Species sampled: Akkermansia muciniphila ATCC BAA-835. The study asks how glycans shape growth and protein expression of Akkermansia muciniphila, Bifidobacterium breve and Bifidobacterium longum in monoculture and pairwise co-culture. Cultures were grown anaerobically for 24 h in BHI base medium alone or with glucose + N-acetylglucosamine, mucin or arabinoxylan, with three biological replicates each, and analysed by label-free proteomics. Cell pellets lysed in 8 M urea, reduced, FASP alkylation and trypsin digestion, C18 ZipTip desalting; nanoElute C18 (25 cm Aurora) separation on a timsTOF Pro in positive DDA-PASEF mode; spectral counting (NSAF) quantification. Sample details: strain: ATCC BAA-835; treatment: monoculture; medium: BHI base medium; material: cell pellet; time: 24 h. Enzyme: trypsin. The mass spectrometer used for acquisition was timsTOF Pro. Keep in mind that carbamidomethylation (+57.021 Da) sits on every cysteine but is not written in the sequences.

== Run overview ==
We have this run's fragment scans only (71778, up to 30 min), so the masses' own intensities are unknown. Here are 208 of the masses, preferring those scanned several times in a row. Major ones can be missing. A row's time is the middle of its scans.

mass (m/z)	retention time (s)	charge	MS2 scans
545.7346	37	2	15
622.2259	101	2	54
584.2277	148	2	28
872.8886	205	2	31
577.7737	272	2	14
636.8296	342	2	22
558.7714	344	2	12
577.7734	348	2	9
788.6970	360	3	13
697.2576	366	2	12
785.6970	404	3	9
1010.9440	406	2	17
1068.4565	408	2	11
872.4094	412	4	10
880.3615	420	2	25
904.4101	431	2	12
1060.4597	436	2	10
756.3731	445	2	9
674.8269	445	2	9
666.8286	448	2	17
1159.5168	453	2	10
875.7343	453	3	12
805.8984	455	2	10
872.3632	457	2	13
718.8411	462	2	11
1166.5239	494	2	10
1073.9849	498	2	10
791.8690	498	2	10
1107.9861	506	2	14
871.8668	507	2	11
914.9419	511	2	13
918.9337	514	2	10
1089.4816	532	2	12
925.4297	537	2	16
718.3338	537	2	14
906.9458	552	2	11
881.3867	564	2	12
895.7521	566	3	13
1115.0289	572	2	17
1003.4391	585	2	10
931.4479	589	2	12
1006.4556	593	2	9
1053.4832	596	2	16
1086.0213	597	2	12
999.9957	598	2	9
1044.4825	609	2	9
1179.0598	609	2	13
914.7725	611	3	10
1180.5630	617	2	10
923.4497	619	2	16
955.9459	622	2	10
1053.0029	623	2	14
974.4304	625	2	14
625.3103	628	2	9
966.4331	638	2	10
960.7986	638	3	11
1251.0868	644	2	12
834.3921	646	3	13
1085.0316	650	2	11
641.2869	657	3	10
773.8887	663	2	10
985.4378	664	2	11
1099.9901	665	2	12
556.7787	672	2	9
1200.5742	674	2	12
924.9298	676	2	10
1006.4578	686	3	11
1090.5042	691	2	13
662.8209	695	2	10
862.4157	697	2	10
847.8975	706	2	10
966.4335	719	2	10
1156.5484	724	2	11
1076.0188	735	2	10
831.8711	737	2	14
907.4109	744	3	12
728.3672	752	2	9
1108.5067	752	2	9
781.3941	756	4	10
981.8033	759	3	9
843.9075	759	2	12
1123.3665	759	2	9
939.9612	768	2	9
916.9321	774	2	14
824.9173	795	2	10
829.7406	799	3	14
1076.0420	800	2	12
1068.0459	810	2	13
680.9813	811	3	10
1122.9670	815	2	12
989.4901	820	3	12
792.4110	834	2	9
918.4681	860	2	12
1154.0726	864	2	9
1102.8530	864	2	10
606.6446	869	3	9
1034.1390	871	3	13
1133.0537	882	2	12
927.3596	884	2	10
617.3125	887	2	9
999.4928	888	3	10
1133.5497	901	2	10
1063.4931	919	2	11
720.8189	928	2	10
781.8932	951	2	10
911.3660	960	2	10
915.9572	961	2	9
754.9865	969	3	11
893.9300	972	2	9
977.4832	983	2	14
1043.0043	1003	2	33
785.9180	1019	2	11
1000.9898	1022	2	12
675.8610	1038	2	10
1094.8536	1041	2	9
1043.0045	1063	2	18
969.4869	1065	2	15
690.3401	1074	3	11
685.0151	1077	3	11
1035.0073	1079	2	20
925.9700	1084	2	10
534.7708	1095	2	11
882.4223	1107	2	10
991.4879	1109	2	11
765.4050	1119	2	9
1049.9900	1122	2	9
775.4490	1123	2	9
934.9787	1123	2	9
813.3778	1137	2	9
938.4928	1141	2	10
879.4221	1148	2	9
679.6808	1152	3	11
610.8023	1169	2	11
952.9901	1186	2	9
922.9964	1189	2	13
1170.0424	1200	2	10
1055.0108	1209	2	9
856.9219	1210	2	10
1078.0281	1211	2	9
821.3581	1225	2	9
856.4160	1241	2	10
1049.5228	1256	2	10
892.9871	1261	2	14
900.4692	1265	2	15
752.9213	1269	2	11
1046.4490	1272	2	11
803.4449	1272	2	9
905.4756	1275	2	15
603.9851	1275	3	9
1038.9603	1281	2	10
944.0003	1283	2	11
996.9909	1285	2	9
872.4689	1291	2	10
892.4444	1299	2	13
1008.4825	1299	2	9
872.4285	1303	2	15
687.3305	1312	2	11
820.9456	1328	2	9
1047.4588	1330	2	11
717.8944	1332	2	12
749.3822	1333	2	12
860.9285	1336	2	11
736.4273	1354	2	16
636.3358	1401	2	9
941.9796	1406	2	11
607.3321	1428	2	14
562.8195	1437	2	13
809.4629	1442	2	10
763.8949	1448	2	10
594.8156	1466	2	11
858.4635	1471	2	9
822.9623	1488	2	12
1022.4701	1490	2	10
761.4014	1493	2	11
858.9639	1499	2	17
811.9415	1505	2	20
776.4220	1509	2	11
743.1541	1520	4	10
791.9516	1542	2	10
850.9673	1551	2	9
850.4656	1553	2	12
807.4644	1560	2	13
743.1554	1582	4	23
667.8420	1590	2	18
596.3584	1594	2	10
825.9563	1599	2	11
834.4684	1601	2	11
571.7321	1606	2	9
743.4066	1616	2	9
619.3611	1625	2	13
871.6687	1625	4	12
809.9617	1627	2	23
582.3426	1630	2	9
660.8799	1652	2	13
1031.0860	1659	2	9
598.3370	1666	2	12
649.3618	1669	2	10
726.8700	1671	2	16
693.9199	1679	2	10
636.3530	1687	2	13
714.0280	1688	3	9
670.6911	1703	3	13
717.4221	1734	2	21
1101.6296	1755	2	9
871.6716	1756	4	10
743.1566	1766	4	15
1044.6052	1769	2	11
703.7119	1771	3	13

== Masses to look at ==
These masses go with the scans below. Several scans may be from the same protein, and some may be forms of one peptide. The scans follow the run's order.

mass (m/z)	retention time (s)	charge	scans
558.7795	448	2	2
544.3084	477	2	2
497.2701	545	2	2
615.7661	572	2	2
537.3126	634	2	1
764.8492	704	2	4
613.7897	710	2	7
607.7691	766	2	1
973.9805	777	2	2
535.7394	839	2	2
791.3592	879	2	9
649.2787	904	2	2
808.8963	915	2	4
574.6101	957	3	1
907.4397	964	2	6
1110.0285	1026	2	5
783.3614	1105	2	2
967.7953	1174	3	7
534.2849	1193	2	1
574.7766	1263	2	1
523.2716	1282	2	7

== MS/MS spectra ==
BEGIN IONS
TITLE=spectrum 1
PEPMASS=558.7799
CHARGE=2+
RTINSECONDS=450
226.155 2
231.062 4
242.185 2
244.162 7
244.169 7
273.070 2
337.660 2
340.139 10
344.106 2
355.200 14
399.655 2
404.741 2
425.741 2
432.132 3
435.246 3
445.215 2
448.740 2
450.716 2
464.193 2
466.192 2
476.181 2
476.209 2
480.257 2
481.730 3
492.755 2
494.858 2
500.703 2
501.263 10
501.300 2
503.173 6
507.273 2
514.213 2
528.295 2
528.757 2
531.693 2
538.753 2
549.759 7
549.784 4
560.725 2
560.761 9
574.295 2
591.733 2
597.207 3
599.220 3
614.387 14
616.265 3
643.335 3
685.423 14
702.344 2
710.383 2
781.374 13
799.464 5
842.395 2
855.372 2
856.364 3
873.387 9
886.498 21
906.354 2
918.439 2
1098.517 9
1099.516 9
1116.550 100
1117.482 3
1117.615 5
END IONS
Proposed sequence: DDSNALKEPK
Posterior probability: 0.99
Source protein: Uncharacterized protein (Amuc_2112, B2UPP3)
Fragment ions:
244.162	y2
501.300	y4
614.387	y5
685.423	y6
799.464	y7
886.498	y8
501.263	y9^2
231.062	b2
432.132	b4
503.173	b5
616.265	b6
873.387	b8
226.155	y2-H2O
355.200	y3-H2O
435.246	y8-NH3^2
492.755	y9-NH3^2
599.220	b6-NH3
855.372	b8-H2O
856.364	b8-NH3
549.784	precursor-H2O^2
1116.550	precursor

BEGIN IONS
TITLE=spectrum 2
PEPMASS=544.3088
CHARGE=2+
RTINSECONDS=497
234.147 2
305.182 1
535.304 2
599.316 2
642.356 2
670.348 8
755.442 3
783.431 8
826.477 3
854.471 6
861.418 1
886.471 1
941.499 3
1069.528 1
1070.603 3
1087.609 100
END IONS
Proposed sequence: ALREEAIASK
Posterior probability: 0.99
Source protein: Uncharacterized protein (Amuc_2112, B2UPP3)
Fragment ions:
234.147	y2
305.182	y3
599.316	b5
670.348	b6
783.431	b7
854.471	b8
941.499	b9
886.471	y8-NH3
642.356	a6
755.442	a7
826.477	a8
535.304	precursor-H2O^2
1087.609	precursor

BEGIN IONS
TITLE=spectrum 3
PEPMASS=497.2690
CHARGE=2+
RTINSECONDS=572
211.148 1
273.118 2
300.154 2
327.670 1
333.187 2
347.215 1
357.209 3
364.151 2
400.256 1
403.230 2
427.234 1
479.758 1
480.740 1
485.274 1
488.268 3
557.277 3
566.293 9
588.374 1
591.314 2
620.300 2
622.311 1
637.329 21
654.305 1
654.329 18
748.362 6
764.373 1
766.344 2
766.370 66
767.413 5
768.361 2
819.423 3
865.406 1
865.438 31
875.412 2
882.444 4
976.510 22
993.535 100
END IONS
Proposed sequence: KVEAYLDR
Posterior probability: 0.99
Source protein: Uncharacterized protein (Amuc_2112, B2UPP3)
Fragment ions:
403.230	y3
566.293	y4
637.329	y5
766.370	y6
865.438	y7
357.209	b3
591.314	b5
819.423	b7
273.118	y2-NH3
620.300	y5-NH3
748.362	y6-H2O
488.268	precursor-H2O^2
993.535	precursor
300.154	internal VEA
364.151	internal EAY

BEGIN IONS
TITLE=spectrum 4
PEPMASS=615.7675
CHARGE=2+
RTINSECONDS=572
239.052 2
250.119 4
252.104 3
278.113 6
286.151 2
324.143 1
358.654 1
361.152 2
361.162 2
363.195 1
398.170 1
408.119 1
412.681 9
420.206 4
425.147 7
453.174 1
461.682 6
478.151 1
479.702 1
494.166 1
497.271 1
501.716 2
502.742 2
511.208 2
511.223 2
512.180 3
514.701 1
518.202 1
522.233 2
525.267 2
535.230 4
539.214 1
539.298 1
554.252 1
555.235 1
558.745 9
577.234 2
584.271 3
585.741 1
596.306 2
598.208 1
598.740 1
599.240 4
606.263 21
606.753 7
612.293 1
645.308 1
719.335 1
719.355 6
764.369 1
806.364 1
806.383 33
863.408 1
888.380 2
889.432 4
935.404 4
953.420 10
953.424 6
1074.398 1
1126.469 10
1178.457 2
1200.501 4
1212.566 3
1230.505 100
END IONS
Proposed sequence: NYM(+15.99)SLADGSEK
Posterior probability: 0.99
Source protein: Uncharacterized protein (Amuc_2112, B2UPP3)
Fragment ions:
420.206	y4
535.230	y5
606.263	y6
719.355	y7
806.383	y8
953.424	y9
558.745	y10^2
278.113	b2
425.147	b3
512.180	b4
518.202	y5-NH3
935.404	y9-H2O
361.152	b3-CH4SO
408.119	b3-NH3
494.166	b4-H2O
250.119	a2
606.753	precursor-H2O^2
511.223	internal YM(+15.99)SL

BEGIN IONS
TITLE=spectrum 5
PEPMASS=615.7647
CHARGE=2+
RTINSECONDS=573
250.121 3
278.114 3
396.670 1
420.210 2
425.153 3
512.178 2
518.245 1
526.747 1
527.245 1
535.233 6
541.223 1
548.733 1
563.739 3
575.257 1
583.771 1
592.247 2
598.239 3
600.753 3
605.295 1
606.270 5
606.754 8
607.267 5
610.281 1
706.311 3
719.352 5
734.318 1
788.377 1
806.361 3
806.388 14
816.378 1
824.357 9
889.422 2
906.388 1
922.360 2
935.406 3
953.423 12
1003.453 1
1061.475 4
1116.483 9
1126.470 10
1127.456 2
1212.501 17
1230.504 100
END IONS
Same precursor as scan 4 and at about the same time. Recurring here: that scan's b3, b4, y4, y5, y6, y7, y8 and y9.
Proposed sequence: NYM(+15.99)SLADGSEK
Posterior probability: 0.99
Source protein: Uncharacterized protein (Amuc_2112, B2UPP3)
Fragment ions:
420.210	y4
535.233	y5
606.270	y6
719.352	y7
806.388	y8
953.423	y9
1116.483	y10
278.114	b2
425.153	b3
512.178	b4
788.377	y8-H2O
889.422	y9-CH4SO
935.406	y9-H2O
250.121	a2
583.771	precursor-CH4SO^2
606.754	precursor-H2O^2

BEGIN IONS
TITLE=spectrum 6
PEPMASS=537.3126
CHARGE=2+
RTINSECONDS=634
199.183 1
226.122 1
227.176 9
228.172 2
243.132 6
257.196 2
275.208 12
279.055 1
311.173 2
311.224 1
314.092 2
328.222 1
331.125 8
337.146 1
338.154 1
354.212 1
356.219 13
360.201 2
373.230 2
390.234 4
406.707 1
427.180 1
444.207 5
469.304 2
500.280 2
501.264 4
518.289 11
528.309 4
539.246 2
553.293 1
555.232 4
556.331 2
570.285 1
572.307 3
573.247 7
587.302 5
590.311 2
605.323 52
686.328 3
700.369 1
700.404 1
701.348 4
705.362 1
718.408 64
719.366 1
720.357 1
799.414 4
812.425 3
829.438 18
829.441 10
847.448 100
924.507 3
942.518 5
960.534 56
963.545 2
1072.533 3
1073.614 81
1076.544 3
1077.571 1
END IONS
Proposed sequence: ILELSQDKK
Posterior probability: 0.99
Source protein: Uncharacterized protein (Amuc_2112, B2UPP3)
Fragment ions:
275.208	y2
390.234	y3
518.289	y4
605.323	y5
718.408	y6
847.448	y7
960.534	y8
227.176	b2
356.219	b3
469.304	b4
556.331	b5
799.414	b7
257.196	y2-H2O
500.280	y4-H2O
501.264	y4-NH3
700.404	y6-H2O
829.441	y7-H2O
942.518	y8-H2O
199.183	a2
328.222	a3
528.309	precursor-H2O^2
1073.614	precursor
243.132	internal LE
331.125	internal SQD
444.207	internal LSQD

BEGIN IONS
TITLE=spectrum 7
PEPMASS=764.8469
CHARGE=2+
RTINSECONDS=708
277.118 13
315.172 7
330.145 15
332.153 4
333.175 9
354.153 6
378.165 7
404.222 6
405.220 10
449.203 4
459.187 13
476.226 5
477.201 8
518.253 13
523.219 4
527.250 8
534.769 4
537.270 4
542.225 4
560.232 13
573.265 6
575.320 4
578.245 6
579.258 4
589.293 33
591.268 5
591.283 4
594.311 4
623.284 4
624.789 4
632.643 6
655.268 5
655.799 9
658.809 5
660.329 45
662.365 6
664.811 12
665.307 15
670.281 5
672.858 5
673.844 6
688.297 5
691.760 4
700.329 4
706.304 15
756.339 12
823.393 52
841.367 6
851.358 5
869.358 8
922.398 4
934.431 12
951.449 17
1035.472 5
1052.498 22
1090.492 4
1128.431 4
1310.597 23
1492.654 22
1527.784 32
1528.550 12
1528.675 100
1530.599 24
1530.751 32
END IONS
Proposed sequence: EAFETQYAANAEGK
Posterior probability: 0.99
Source protein: Uncharacterized protein (Amuc_2112, B2UPP3)
Fragment ions:
333.175	y3
404.222	y4
518.253	y5
589.293	y6
660.329	y7
823.393	y8
951.449	y9
476.226	y9^2
1052.498	y10
591.268	y11^2
664.811	y12^2
700.329	y13^2
477.201	b4
578.245	b5
706.304	b6
869.358	b7
315.172	y3-H2O
934.431	y9-NH3
1035.472	y10-NH3
1310.597	y12-H2O
655.799	y12-H2O^2
330.145	b3-H2O
459.187	b4-H2O
560.232	b5-H2O
688.297	b6-H2O
851.358	b7-H2O
922.398	b8-H2O
449.203	a4
841.367	a7
756.339	precursor-NH3^2
277.118	internal FE
378.165	internal FET
665.307	y12^2 iso1

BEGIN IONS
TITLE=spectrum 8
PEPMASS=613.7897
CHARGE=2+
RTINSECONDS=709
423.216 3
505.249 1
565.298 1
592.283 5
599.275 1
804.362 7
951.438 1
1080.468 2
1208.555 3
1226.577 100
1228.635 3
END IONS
Proposed sequence: RGGSFSPDFEK
Posterior probability: 0.90
Source protein: Uncharacterized protein (Amuc_2112, B2UPP3)
Fragment ions:
423.216	y3
505.249	b5
592.283	b6
804.362	b8
951.438	b9
1080.468	b10
1226.577	precursor

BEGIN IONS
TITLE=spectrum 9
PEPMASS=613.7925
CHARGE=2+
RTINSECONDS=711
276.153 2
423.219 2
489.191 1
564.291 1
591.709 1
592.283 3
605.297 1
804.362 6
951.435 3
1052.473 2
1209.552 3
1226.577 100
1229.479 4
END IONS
The same precursor as scan 8 and at about the same time. The peaks in common include scan 8's b6, b8, b9 and y3.
Proposed sequence: RGGSFSPDFEK
Posterior probability: 0.90
Source protein: Uncharacterized protein (Amuc_2112, B2UPP3)
Fragment ions:
276.153	y2
423.219	y3
592.283	b6
804.362	b8
951.435	b9
1052.473	y10-H2O
564.291	a6
1226.577	precursor

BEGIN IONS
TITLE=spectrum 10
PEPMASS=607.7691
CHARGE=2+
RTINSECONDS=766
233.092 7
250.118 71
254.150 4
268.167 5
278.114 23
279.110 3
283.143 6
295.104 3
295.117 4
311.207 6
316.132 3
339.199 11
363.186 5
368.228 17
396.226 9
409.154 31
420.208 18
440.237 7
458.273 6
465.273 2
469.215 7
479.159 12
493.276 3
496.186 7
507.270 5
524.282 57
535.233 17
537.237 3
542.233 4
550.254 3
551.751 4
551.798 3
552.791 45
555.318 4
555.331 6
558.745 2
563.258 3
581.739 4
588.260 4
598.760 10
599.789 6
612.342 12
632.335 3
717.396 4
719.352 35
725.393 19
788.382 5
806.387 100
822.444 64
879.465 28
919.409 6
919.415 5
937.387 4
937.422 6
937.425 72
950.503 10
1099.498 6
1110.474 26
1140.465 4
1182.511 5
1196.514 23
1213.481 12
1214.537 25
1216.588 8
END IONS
Compared with scan 5, the neutral mass is about 15.99 Da lighter. Recurring here: that scan's b2, y4, y5, y7 and y8. Shifted by that mass: scan 5's b3 to 409.154, b4 to 496.186, y9 to 937.425.
Proposed sequence: NYMSLADGSEK
Posterior probability: 0.99
Source protein: Uncharacterized protein (Amuc_2112, B2UPP3)
Fragment ions:
363.186	y3
420.208	y4
535.233	y5
719.352	y7
806.387	y8
937.425	y9
469.215	y9^2
278.114	b2
409.154	b3
496.186	b4
588.260	y6-H2O
788.382	y8-H2O
919.415	y9-H2O
542.233	y10-NH3^2
479.159	b4-NH3
250.118	a2
598.760	precursor-H2O^2
1214.537	precursor

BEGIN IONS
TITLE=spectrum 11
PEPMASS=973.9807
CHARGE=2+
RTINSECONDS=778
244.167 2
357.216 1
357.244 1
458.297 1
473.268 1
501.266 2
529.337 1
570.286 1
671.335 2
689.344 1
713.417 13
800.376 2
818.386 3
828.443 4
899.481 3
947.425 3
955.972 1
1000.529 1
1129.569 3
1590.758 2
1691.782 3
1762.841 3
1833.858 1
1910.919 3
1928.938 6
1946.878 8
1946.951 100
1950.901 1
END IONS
Proposed sequence: LAATGSSTEETADPSATLPK
Posterior probability: 0.99
Source protein: Uncharacterized protein (Amuc_2112, B2UPP3)
Fragment ions:
244.167	y2
357.244	y3
458.297	y4
529.337	y5
713.417	y7
828.443	y8
899.481	y9
1000.529	y10
1129.569	y11
1590.758	y16
1691.782	y17
1762.841	y18
1833.858	y19
357.216	b4
501.266	b6
689.344	b8
818.386	b9
947.425	b10
570.286	b7-H2O
671.335	b8-H2O
800.376	b9-H2O
473.268	a6
1946.951	precursor

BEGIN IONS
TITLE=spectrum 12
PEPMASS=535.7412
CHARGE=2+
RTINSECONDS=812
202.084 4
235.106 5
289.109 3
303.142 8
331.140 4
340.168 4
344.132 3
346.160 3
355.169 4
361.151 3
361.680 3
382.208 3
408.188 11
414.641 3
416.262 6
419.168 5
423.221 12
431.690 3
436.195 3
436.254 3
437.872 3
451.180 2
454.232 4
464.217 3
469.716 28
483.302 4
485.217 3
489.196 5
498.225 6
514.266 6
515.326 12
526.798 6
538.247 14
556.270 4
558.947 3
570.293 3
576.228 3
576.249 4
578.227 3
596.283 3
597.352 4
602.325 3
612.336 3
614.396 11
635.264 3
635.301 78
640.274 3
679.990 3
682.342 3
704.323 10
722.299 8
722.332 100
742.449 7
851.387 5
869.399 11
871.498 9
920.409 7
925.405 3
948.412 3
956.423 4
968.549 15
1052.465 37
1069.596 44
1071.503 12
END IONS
Proposed sequence: GGSFSPDFEK
Posterior probability: 0.99
Source protein: Uncharacterized protein (Amuc_2112, B2UPP3)
Fragment ions:
423.221	y3
538.247	y4
635.301	y5
722.332	y6
869.399	y7
956.423	y8
202.084	b3
704.323	y6-H2O
851.387	y7-H2O
469.716	y8-H2O^2
498.225	y9-H2O^2
331.140	b4-H2O
235.106	internal SF
489.196	internal PDFE
Looks chimeric with: TPEQVVGAIR, charge 2, m/z 535.30; its peaks: y4 416.262, y5 515.326, y6 614.396, y7 742.449, y8 871.498, y9 968.549

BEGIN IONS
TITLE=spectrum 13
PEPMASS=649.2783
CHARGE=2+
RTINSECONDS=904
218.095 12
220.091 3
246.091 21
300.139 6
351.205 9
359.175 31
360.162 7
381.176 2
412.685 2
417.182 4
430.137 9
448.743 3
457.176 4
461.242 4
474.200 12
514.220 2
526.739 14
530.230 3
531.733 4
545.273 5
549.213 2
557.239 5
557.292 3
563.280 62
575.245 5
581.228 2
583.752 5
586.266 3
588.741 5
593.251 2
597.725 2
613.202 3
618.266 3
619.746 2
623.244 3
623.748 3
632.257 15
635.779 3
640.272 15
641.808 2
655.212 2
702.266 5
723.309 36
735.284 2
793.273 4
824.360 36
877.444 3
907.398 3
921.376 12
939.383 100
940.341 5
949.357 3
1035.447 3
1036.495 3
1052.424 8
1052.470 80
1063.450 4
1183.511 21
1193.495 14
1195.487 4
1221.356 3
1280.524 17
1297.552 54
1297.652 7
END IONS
Proposed sequence: NMLDTCPDGFK
Posterior probability: 0.99
Source protein: Uncharacterized protein (Amuc_2112, B2UPP3)
Fragment ions:
351.205	y3
563.280	y5
723.309	y6
824.360	y7
412.685	y7^2
939.383	y8
1052.470	y9
526.739	y9^2
1183.511	y10
246.091	b2
359.175	b3
474.200	b4
575.245	b5
735.284	b6
545.273	y5-H2O
921.376	y8-H2O
1035.447	y9-NH3
583.752	y10-NH3^2
457.176	b4-NH3
557.239	b5-H2O
218.095	a2
640.272	precursor-H2O^2
1297.552	precursor
360.162	internal MLD
430.137	internal CPDG

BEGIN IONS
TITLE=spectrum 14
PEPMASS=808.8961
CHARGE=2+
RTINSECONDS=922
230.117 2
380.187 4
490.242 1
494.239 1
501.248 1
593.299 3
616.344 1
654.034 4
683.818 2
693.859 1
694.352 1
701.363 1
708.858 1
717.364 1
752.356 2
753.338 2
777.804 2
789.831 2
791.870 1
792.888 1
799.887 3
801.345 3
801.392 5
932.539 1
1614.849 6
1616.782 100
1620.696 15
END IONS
Proposed sequence: LHEGGVCGTMSLISR
Posterior probability: 0.90
Source protein: Uncharacterized protein (Amuc_2112, B2UPP3)
Fragment ions:
683.818	y13^2
752.356	y14^2
380.187	b3
494.239	b5
593.299	b6
753.338	b7
799.887	precursor-H2O^2
1616.782	precursor

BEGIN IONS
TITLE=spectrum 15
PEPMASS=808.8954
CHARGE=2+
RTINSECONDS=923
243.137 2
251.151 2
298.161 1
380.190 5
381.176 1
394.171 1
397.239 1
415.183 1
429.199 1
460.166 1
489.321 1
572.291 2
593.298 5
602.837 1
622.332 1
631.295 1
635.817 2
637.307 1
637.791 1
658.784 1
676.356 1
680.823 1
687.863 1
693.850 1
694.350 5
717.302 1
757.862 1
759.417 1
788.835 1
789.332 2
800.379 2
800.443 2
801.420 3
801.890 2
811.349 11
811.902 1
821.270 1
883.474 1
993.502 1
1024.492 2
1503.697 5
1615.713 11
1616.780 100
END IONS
Proposed sequence: LHEGGVCGTMSLISR
Posterior probability: 0.90
Source protein: Uncharacterized protein (Amuc_2112, B2UPP3)
Fragment ions:
1024.492	y9
1503.697	y14
251.151	b2
380.190	b3
593.298	b6
800.379	precursor-NH3^2
1616.780	precursor

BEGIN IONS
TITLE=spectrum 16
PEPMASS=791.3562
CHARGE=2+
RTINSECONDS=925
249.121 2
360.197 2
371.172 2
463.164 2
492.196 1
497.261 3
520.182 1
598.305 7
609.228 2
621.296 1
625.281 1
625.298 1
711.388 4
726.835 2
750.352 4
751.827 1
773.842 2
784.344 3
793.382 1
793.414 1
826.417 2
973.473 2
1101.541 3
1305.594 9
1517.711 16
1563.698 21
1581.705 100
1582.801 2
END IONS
Proposed sequence: EFGM(+15.99)GAFDLTHQGR
Posterior probability: 0.99
Source protein: Uncharacterized protein (Amuc_2112, B2UPP3)
Fragment ions:
360.197	y3
497.261	y4
598.305	y5
711.388	y6
826.417	y7
973.473	y8
1101.541	y10
1305.594	y12
726.835	y13^2
609.228	b6
463.164	b4-H2O
520.182	b5-H2O
249.121	a2
1581.705	precursor

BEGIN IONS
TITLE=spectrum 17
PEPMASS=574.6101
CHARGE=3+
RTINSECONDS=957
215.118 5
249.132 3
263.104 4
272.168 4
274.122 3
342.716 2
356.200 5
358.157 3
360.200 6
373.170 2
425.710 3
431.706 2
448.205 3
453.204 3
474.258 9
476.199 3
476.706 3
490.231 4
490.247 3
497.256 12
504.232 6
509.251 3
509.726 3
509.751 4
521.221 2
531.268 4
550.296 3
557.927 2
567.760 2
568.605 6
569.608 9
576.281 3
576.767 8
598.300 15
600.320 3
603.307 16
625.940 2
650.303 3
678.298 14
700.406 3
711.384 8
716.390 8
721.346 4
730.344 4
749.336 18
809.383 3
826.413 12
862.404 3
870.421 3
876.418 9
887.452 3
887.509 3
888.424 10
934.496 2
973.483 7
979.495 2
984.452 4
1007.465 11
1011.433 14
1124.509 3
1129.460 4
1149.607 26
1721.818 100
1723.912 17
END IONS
Against scan 16, the neutral mass is about 140.11 Da heavier. The peaks in common include that scan's y3, y4, y5, y6, y7 and y8. Moved by the same mass: scan 16's b6 to 749.336 (b7 here).
Proposed sequence: REFGMGAFDLTHQGR
Posterior probability: 0.99
Source protein: Uncharacterized protein (Amuc_2112, B2UPP3)
Fragment ions:
360.200	y3
497.256	y4
249.132	y4^2
598.300	y5
711.384	y6
356.200	y6^2
826.413	y7
973.483	y8
490.247	b4
678.298	b6
749.336	b7
1011.433	b9
1124.509	b10
215.118	y2-NH3
809.383	y7-NH3
650.303	a6
721.346	a7
568.605	precursor-H2O^3
1721.818	precursor
Looks chimeric with: AAMCLEELGR, charge 2, m/z 575.27; its peaks: b3 274.122, y5 603.307, y6 716.390, y7 876.418, y8 1007.465

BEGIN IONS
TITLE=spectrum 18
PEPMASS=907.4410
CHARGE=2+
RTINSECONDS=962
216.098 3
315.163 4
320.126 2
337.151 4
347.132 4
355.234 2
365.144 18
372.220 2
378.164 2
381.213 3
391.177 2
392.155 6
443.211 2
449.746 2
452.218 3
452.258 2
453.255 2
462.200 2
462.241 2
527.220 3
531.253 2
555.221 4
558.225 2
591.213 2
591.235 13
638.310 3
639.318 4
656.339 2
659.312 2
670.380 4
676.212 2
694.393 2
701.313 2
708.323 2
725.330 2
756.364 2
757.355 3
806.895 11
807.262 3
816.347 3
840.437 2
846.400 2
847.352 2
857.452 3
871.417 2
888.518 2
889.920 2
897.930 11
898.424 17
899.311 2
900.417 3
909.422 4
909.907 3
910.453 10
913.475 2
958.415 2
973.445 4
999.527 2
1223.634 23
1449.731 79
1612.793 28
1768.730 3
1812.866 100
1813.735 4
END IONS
Proposed sequence: NSYPEPQAAYQIAYAK
Posterior probability: 0.99
Source protein: Uncharacterized protein (Amuc_2112, B2UPP3)
Fragment ions:
381.213	y3
452.258	y4
1223.634	y11
1449.731	y13
1612.793	y14
806.895	y14^2
365.144	b3
462.200	b4
591.235	b5
816.347	b7
958.415	b9
910.453	y8-NH3
347.132	b3-H2O
337.151	a3
898.424	precursor-H2O^2
531.253	internal PQAAY
659.312	internal PQAAYQ

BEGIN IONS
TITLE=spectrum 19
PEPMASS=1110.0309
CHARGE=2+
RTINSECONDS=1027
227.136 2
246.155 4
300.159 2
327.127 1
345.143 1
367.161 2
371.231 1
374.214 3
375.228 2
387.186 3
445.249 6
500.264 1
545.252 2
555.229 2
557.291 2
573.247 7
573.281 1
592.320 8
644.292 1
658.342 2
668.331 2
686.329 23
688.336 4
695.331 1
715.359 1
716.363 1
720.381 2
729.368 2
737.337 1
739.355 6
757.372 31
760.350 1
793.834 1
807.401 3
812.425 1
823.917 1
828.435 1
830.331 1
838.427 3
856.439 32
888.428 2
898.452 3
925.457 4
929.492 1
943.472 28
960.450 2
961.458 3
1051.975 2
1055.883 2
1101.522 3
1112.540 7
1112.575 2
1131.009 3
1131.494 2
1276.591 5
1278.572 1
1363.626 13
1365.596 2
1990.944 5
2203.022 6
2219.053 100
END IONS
Proposed sequence: DLASGELAVSPENESQFAQAR
Posterior probability: 0.99
Source protein: Uncharacterized protein (Amuc_2112, B2UPP3)
Fragment ions:
246.155	y2
374.214	y3
445.249	y4
592.320	y5
720.381	y6
807.401	y7
1276.591	y11
1363.626	y12
823.917	y15^2
888.428	y16^2
960.450	y18^2
1990.944	y19
300.159	b3
387.186	b4
573.247	b6
686.329	b7
757.372	b8
856.439	b9
943.472	b10
668.331	b7-H2O
739.355	b8-H2O
838.427	b9-H2O
925.457	b10-H2O
545.252	a6
658.342	a7
1101.522	precursor-NH3^2
2219.053	precursor
327.127	internal ESQ-H2O
345.143	internal ESQ

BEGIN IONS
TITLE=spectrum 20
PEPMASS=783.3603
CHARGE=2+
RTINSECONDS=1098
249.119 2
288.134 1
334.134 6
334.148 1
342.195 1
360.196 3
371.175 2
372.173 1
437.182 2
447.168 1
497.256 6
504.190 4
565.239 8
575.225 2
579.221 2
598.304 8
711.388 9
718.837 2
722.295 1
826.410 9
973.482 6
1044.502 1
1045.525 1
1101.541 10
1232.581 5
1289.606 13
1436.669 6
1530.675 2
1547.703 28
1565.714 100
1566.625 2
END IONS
Against scan 16, the neutral mass is about 15.99 Da lighter. The peaks in common include scan 16's y3, y4, y5, y6, y7, y8 and y10. Moved by the same mass, divided by the ion's charge: scan 16's y12 to 1289.606, y13^2 to 718.837.
Proposed sequence: EFGMGAFDLTHQGR
Posterior probability: 0.99
Source protein: Uncharacterized protein (Amuc_2112, B2UPP3)
Fragment ions:
360.196	y3
497.256	y4
598.304	y5
711.388	y6
826.410	y7
973.482	y8
1101.541	y10
1232.581	y11
1289.606	y12
1436.669	y13
718.837	y13^2
447.168	b4-H2O
504.190	b5-H2O
575.225	b6-H2O
722.295	b7-H2O
1565.714	precursor

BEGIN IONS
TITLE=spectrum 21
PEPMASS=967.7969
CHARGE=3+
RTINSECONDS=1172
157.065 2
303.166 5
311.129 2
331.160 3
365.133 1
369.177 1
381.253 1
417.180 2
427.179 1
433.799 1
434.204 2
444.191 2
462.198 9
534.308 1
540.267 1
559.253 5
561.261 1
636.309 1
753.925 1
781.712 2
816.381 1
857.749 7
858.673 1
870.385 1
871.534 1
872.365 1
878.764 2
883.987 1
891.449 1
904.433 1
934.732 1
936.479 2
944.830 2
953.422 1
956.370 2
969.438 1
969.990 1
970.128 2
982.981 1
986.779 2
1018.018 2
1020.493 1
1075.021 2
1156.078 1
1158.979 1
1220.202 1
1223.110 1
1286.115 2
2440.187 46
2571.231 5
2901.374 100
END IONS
Proposed sequence: SSGVMPPPADLYCAGKPPVNWYGNAPR
Posterior probability: 0.60
Alternative assignments: something unlisted (0.40)
Source protein: Uncharacterized protein (Amuc_2112, B2UPP3), if the peptide is right
Fragment ions:
1075.021	y19^2
2440.187	y22
2571.231	y23
1286.115	y23^2
331.160	b4
462.198	b5
559.253	b6
816.381	b16^2
444.191	b5-H2O
904.433	b18-H2O^2
303.166	a4
434.204	a5
2901.374	precursor

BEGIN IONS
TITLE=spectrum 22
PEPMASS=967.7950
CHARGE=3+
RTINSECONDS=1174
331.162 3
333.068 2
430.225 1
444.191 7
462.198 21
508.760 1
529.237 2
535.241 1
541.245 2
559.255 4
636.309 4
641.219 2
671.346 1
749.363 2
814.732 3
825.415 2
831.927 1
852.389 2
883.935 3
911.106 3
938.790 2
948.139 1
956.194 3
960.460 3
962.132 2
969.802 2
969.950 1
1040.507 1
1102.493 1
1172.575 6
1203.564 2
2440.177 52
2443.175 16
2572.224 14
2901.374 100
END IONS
Proposed sequence: SSGVMPPPADLYCAGKPPVNWYGNAPR
Posterior probability: 0.60
Alternative assignments: something unlisted (0.40)
Source protein: Uncharacterized protein (Amuc_2112, B2UPP3), if the peptide is right
Fragment ions:
2440.177	y22
938.790	y26^3
331.162	b4
462.198	b5
559.255	b6
444.191	b5-H2O
541.245	b6-H2O
962.132	precursor-NH3^3
2901.374	precursor

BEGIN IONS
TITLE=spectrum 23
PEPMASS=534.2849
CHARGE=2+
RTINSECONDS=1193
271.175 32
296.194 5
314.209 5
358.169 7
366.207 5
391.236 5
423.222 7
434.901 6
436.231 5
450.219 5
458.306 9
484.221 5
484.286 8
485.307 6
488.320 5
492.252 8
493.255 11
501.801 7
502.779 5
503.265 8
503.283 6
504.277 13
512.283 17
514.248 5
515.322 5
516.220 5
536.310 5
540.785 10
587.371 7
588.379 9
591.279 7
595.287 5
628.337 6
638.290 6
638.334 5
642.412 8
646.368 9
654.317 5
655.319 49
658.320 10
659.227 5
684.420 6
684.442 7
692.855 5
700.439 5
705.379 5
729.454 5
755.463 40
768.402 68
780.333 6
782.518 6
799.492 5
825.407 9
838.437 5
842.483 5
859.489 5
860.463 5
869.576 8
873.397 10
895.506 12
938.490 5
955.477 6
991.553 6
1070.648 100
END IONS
Proposed sequence: LWLYGPYR
Posterior probability: 0.70
Alternative assignments: something unlisted (0.30)
Source protein: Uncharacterized protein (Amuc_2112, B2UPP3), if the peptide is right
Fragment ions:
492.252	y4
655.319	y5
768.402	y6
638.290	y5-NH3

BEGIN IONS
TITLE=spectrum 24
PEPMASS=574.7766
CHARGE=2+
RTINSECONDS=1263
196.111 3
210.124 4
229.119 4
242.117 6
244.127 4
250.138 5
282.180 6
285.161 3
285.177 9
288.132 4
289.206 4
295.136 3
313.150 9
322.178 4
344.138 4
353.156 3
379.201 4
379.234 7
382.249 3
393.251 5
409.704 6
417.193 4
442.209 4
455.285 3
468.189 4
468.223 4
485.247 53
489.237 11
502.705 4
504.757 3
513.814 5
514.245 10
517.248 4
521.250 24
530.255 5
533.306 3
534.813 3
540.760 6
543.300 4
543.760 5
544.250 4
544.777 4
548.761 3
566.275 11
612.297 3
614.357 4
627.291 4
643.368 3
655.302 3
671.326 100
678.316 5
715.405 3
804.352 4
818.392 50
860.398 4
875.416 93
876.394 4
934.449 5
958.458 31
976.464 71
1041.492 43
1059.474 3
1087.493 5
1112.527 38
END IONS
Proposed sequence: ATTGFWYFR
Posterior probability: 0.99
Source protein: Uncharacterized protein (Amuc_2112, B2UPP3)
Fragment ions:
485.247	y3
671.326	y4
818.392	y5
409.704	y5^2
875.416	y6
976.464	y7
468.223	y3-NH3
958.458	y7-H2O
530.255	y8-H2O^2
313.150	b4-H2O

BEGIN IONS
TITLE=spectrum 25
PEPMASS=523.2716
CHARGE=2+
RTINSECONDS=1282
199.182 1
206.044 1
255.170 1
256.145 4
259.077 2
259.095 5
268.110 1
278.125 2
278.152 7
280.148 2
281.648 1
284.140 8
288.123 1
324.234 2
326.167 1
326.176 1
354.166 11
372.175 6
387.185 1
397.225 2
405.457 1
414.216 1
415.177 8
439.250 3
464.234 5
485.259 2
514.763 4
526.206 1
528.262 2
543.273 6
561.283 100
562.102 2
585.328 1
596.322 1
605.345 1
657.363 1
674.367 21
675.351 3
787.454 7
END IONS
Proposed sequence: EELIPWMK
Posterior probability: 0.60
Alternative assignments: EELLPWMK (0.35)
Source protein: Uncharacterized protein (Amuc_2112, B2UPP3)
Fragment ions for the leading candidate:
278.152	y2
464.234	y3
561.283	y4
674.367	y5
787.454	y6
259.095	b2
372.175	b3
485.259	b4
543.273	y4-H2O
354.166	b3-H2O
514.763	precursor-NH3^2
256.145	internal PW-CO
284.140	internal PW
397.225	internal IPW
415.177	internal PWM
528.262	internal IPWM

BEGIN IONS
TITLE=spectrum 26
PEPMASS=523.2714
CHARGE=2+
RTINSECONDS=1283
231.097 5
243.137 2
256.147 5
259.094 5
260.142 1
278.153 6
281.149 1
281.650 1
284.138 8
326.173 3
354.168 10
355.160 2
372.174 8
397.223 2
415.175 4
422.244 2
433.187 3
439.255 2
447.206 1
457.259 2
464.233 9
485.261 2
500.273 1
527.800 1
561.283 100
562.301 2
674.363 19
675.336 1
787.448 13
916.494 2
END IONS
Proposed sequence: EELIPWMK
Posterior probability: 0.60
Alternative assignments: EELLPWMK (0.35)
Source protein: Uncharacterized protein (Amuc_2112, B2UPP3)
Fragment ions for the leading candidate:
278.153	y2
464.233	y3
561.283	y4
281.149	y4^2
674.363	y5
787.448	y6
916.494	y7
259.094	b2
372.174	b3
485.261	b4
260.142	y2-H2O
447.206	y3-NH3
354.168	b3-H2O
231.097	a2
284.138	internal PW
397.223	internal IPW

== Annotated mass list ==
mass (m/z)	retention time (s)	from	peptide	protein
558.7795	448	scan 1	DDSNALKEPK	Uncharacterized protein (B2UPP3)
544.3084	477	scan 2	ALREEAIASK	Uncharacterized protein (B2UPP3)
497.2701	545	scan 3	KVEAYLDR	Uncharacterized protein (B2UPP3)
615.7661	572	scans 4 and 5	NYM(+15.99)SLADGSEK	Uncharacterized protein (B2UPP3)
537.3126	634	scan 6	ILELSQDKK	Uncharacterized protein (B2UPP3)
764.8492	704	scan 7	EAFETQYAANAEGK	Uncharacterized protein (B2UPP3)
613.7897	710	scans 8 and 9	RGGSFSPDFEK	Uncharacterized protein (B2UPP3)
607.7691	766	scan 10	NYMSLADGSEK	Uncharacterized protein (B2UPP3)
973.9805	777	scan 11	LAATGSSTEETADPSATLPK	Uncharacterized protein (B2UPP3)
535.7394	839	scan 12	GGSFSPDFEK	Uncharacterized protein (B2UPP3)
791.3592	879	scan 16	EFGM(+15.99)GAFDLTHQGR	Uncharacterized protein (B2UPP3)
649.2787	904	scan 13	NMLDTCPDGFK	Uncharacterized protein (B2UPP3)
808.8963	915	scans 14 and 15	LHEGGVCGTMSLISR	Uncharacterized protein (B2UPP3)
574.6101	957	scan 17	REFGMGAFDLTHQGR	Uncharacterized protein (B2UPP3)
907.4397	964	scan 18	NSYPEPQAAYQIAYAK	Uncharacterized protein (B2UPP3)
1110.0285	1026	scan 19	DLASGELAVSPENESQFAQAR	Uncharacterized protein (B2UPP3)
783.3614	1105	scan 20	EFGMGAFDLTHQGR	Uncharacterized protein (B2UPP3)
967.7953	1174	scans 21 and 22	SSGVMPPPADLYCAGKPPVNWYGNAPR (uncertain)	Uncharacterized protein (B2UPP3), if the peptide is right
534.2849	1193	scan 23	LWLYGPYR (uncertain)	Uncharacterized protein (B2UPP3), if the peptide is right
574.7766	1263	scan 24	ATTGFWYFR	Uncharacterized protein (B2UPP3)
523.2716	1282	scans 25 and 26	EELIPWMK (I or L uncertain)	Uncharacterized protein (B2UPP3)

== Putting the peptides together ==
- Scans 1, 2, 3, 4, 5, 6, 7, 8, 9, 10, 11, 12, 13, 14, 15, 16, 17, 18, 19, 20, 24, 25 and 26: 17 peptides of Uncharacterized protein (Amuc_2112, B2UPP3). These scans cover residues 57-91, 248-257, 283-293, 346-360, 408-415, 571-585, 629-637, 676-695, 816-831, 855-864, 885-903, 924-934 and 948-956 of its 969 residues. Scans 21, 22 and 23 may belong here too.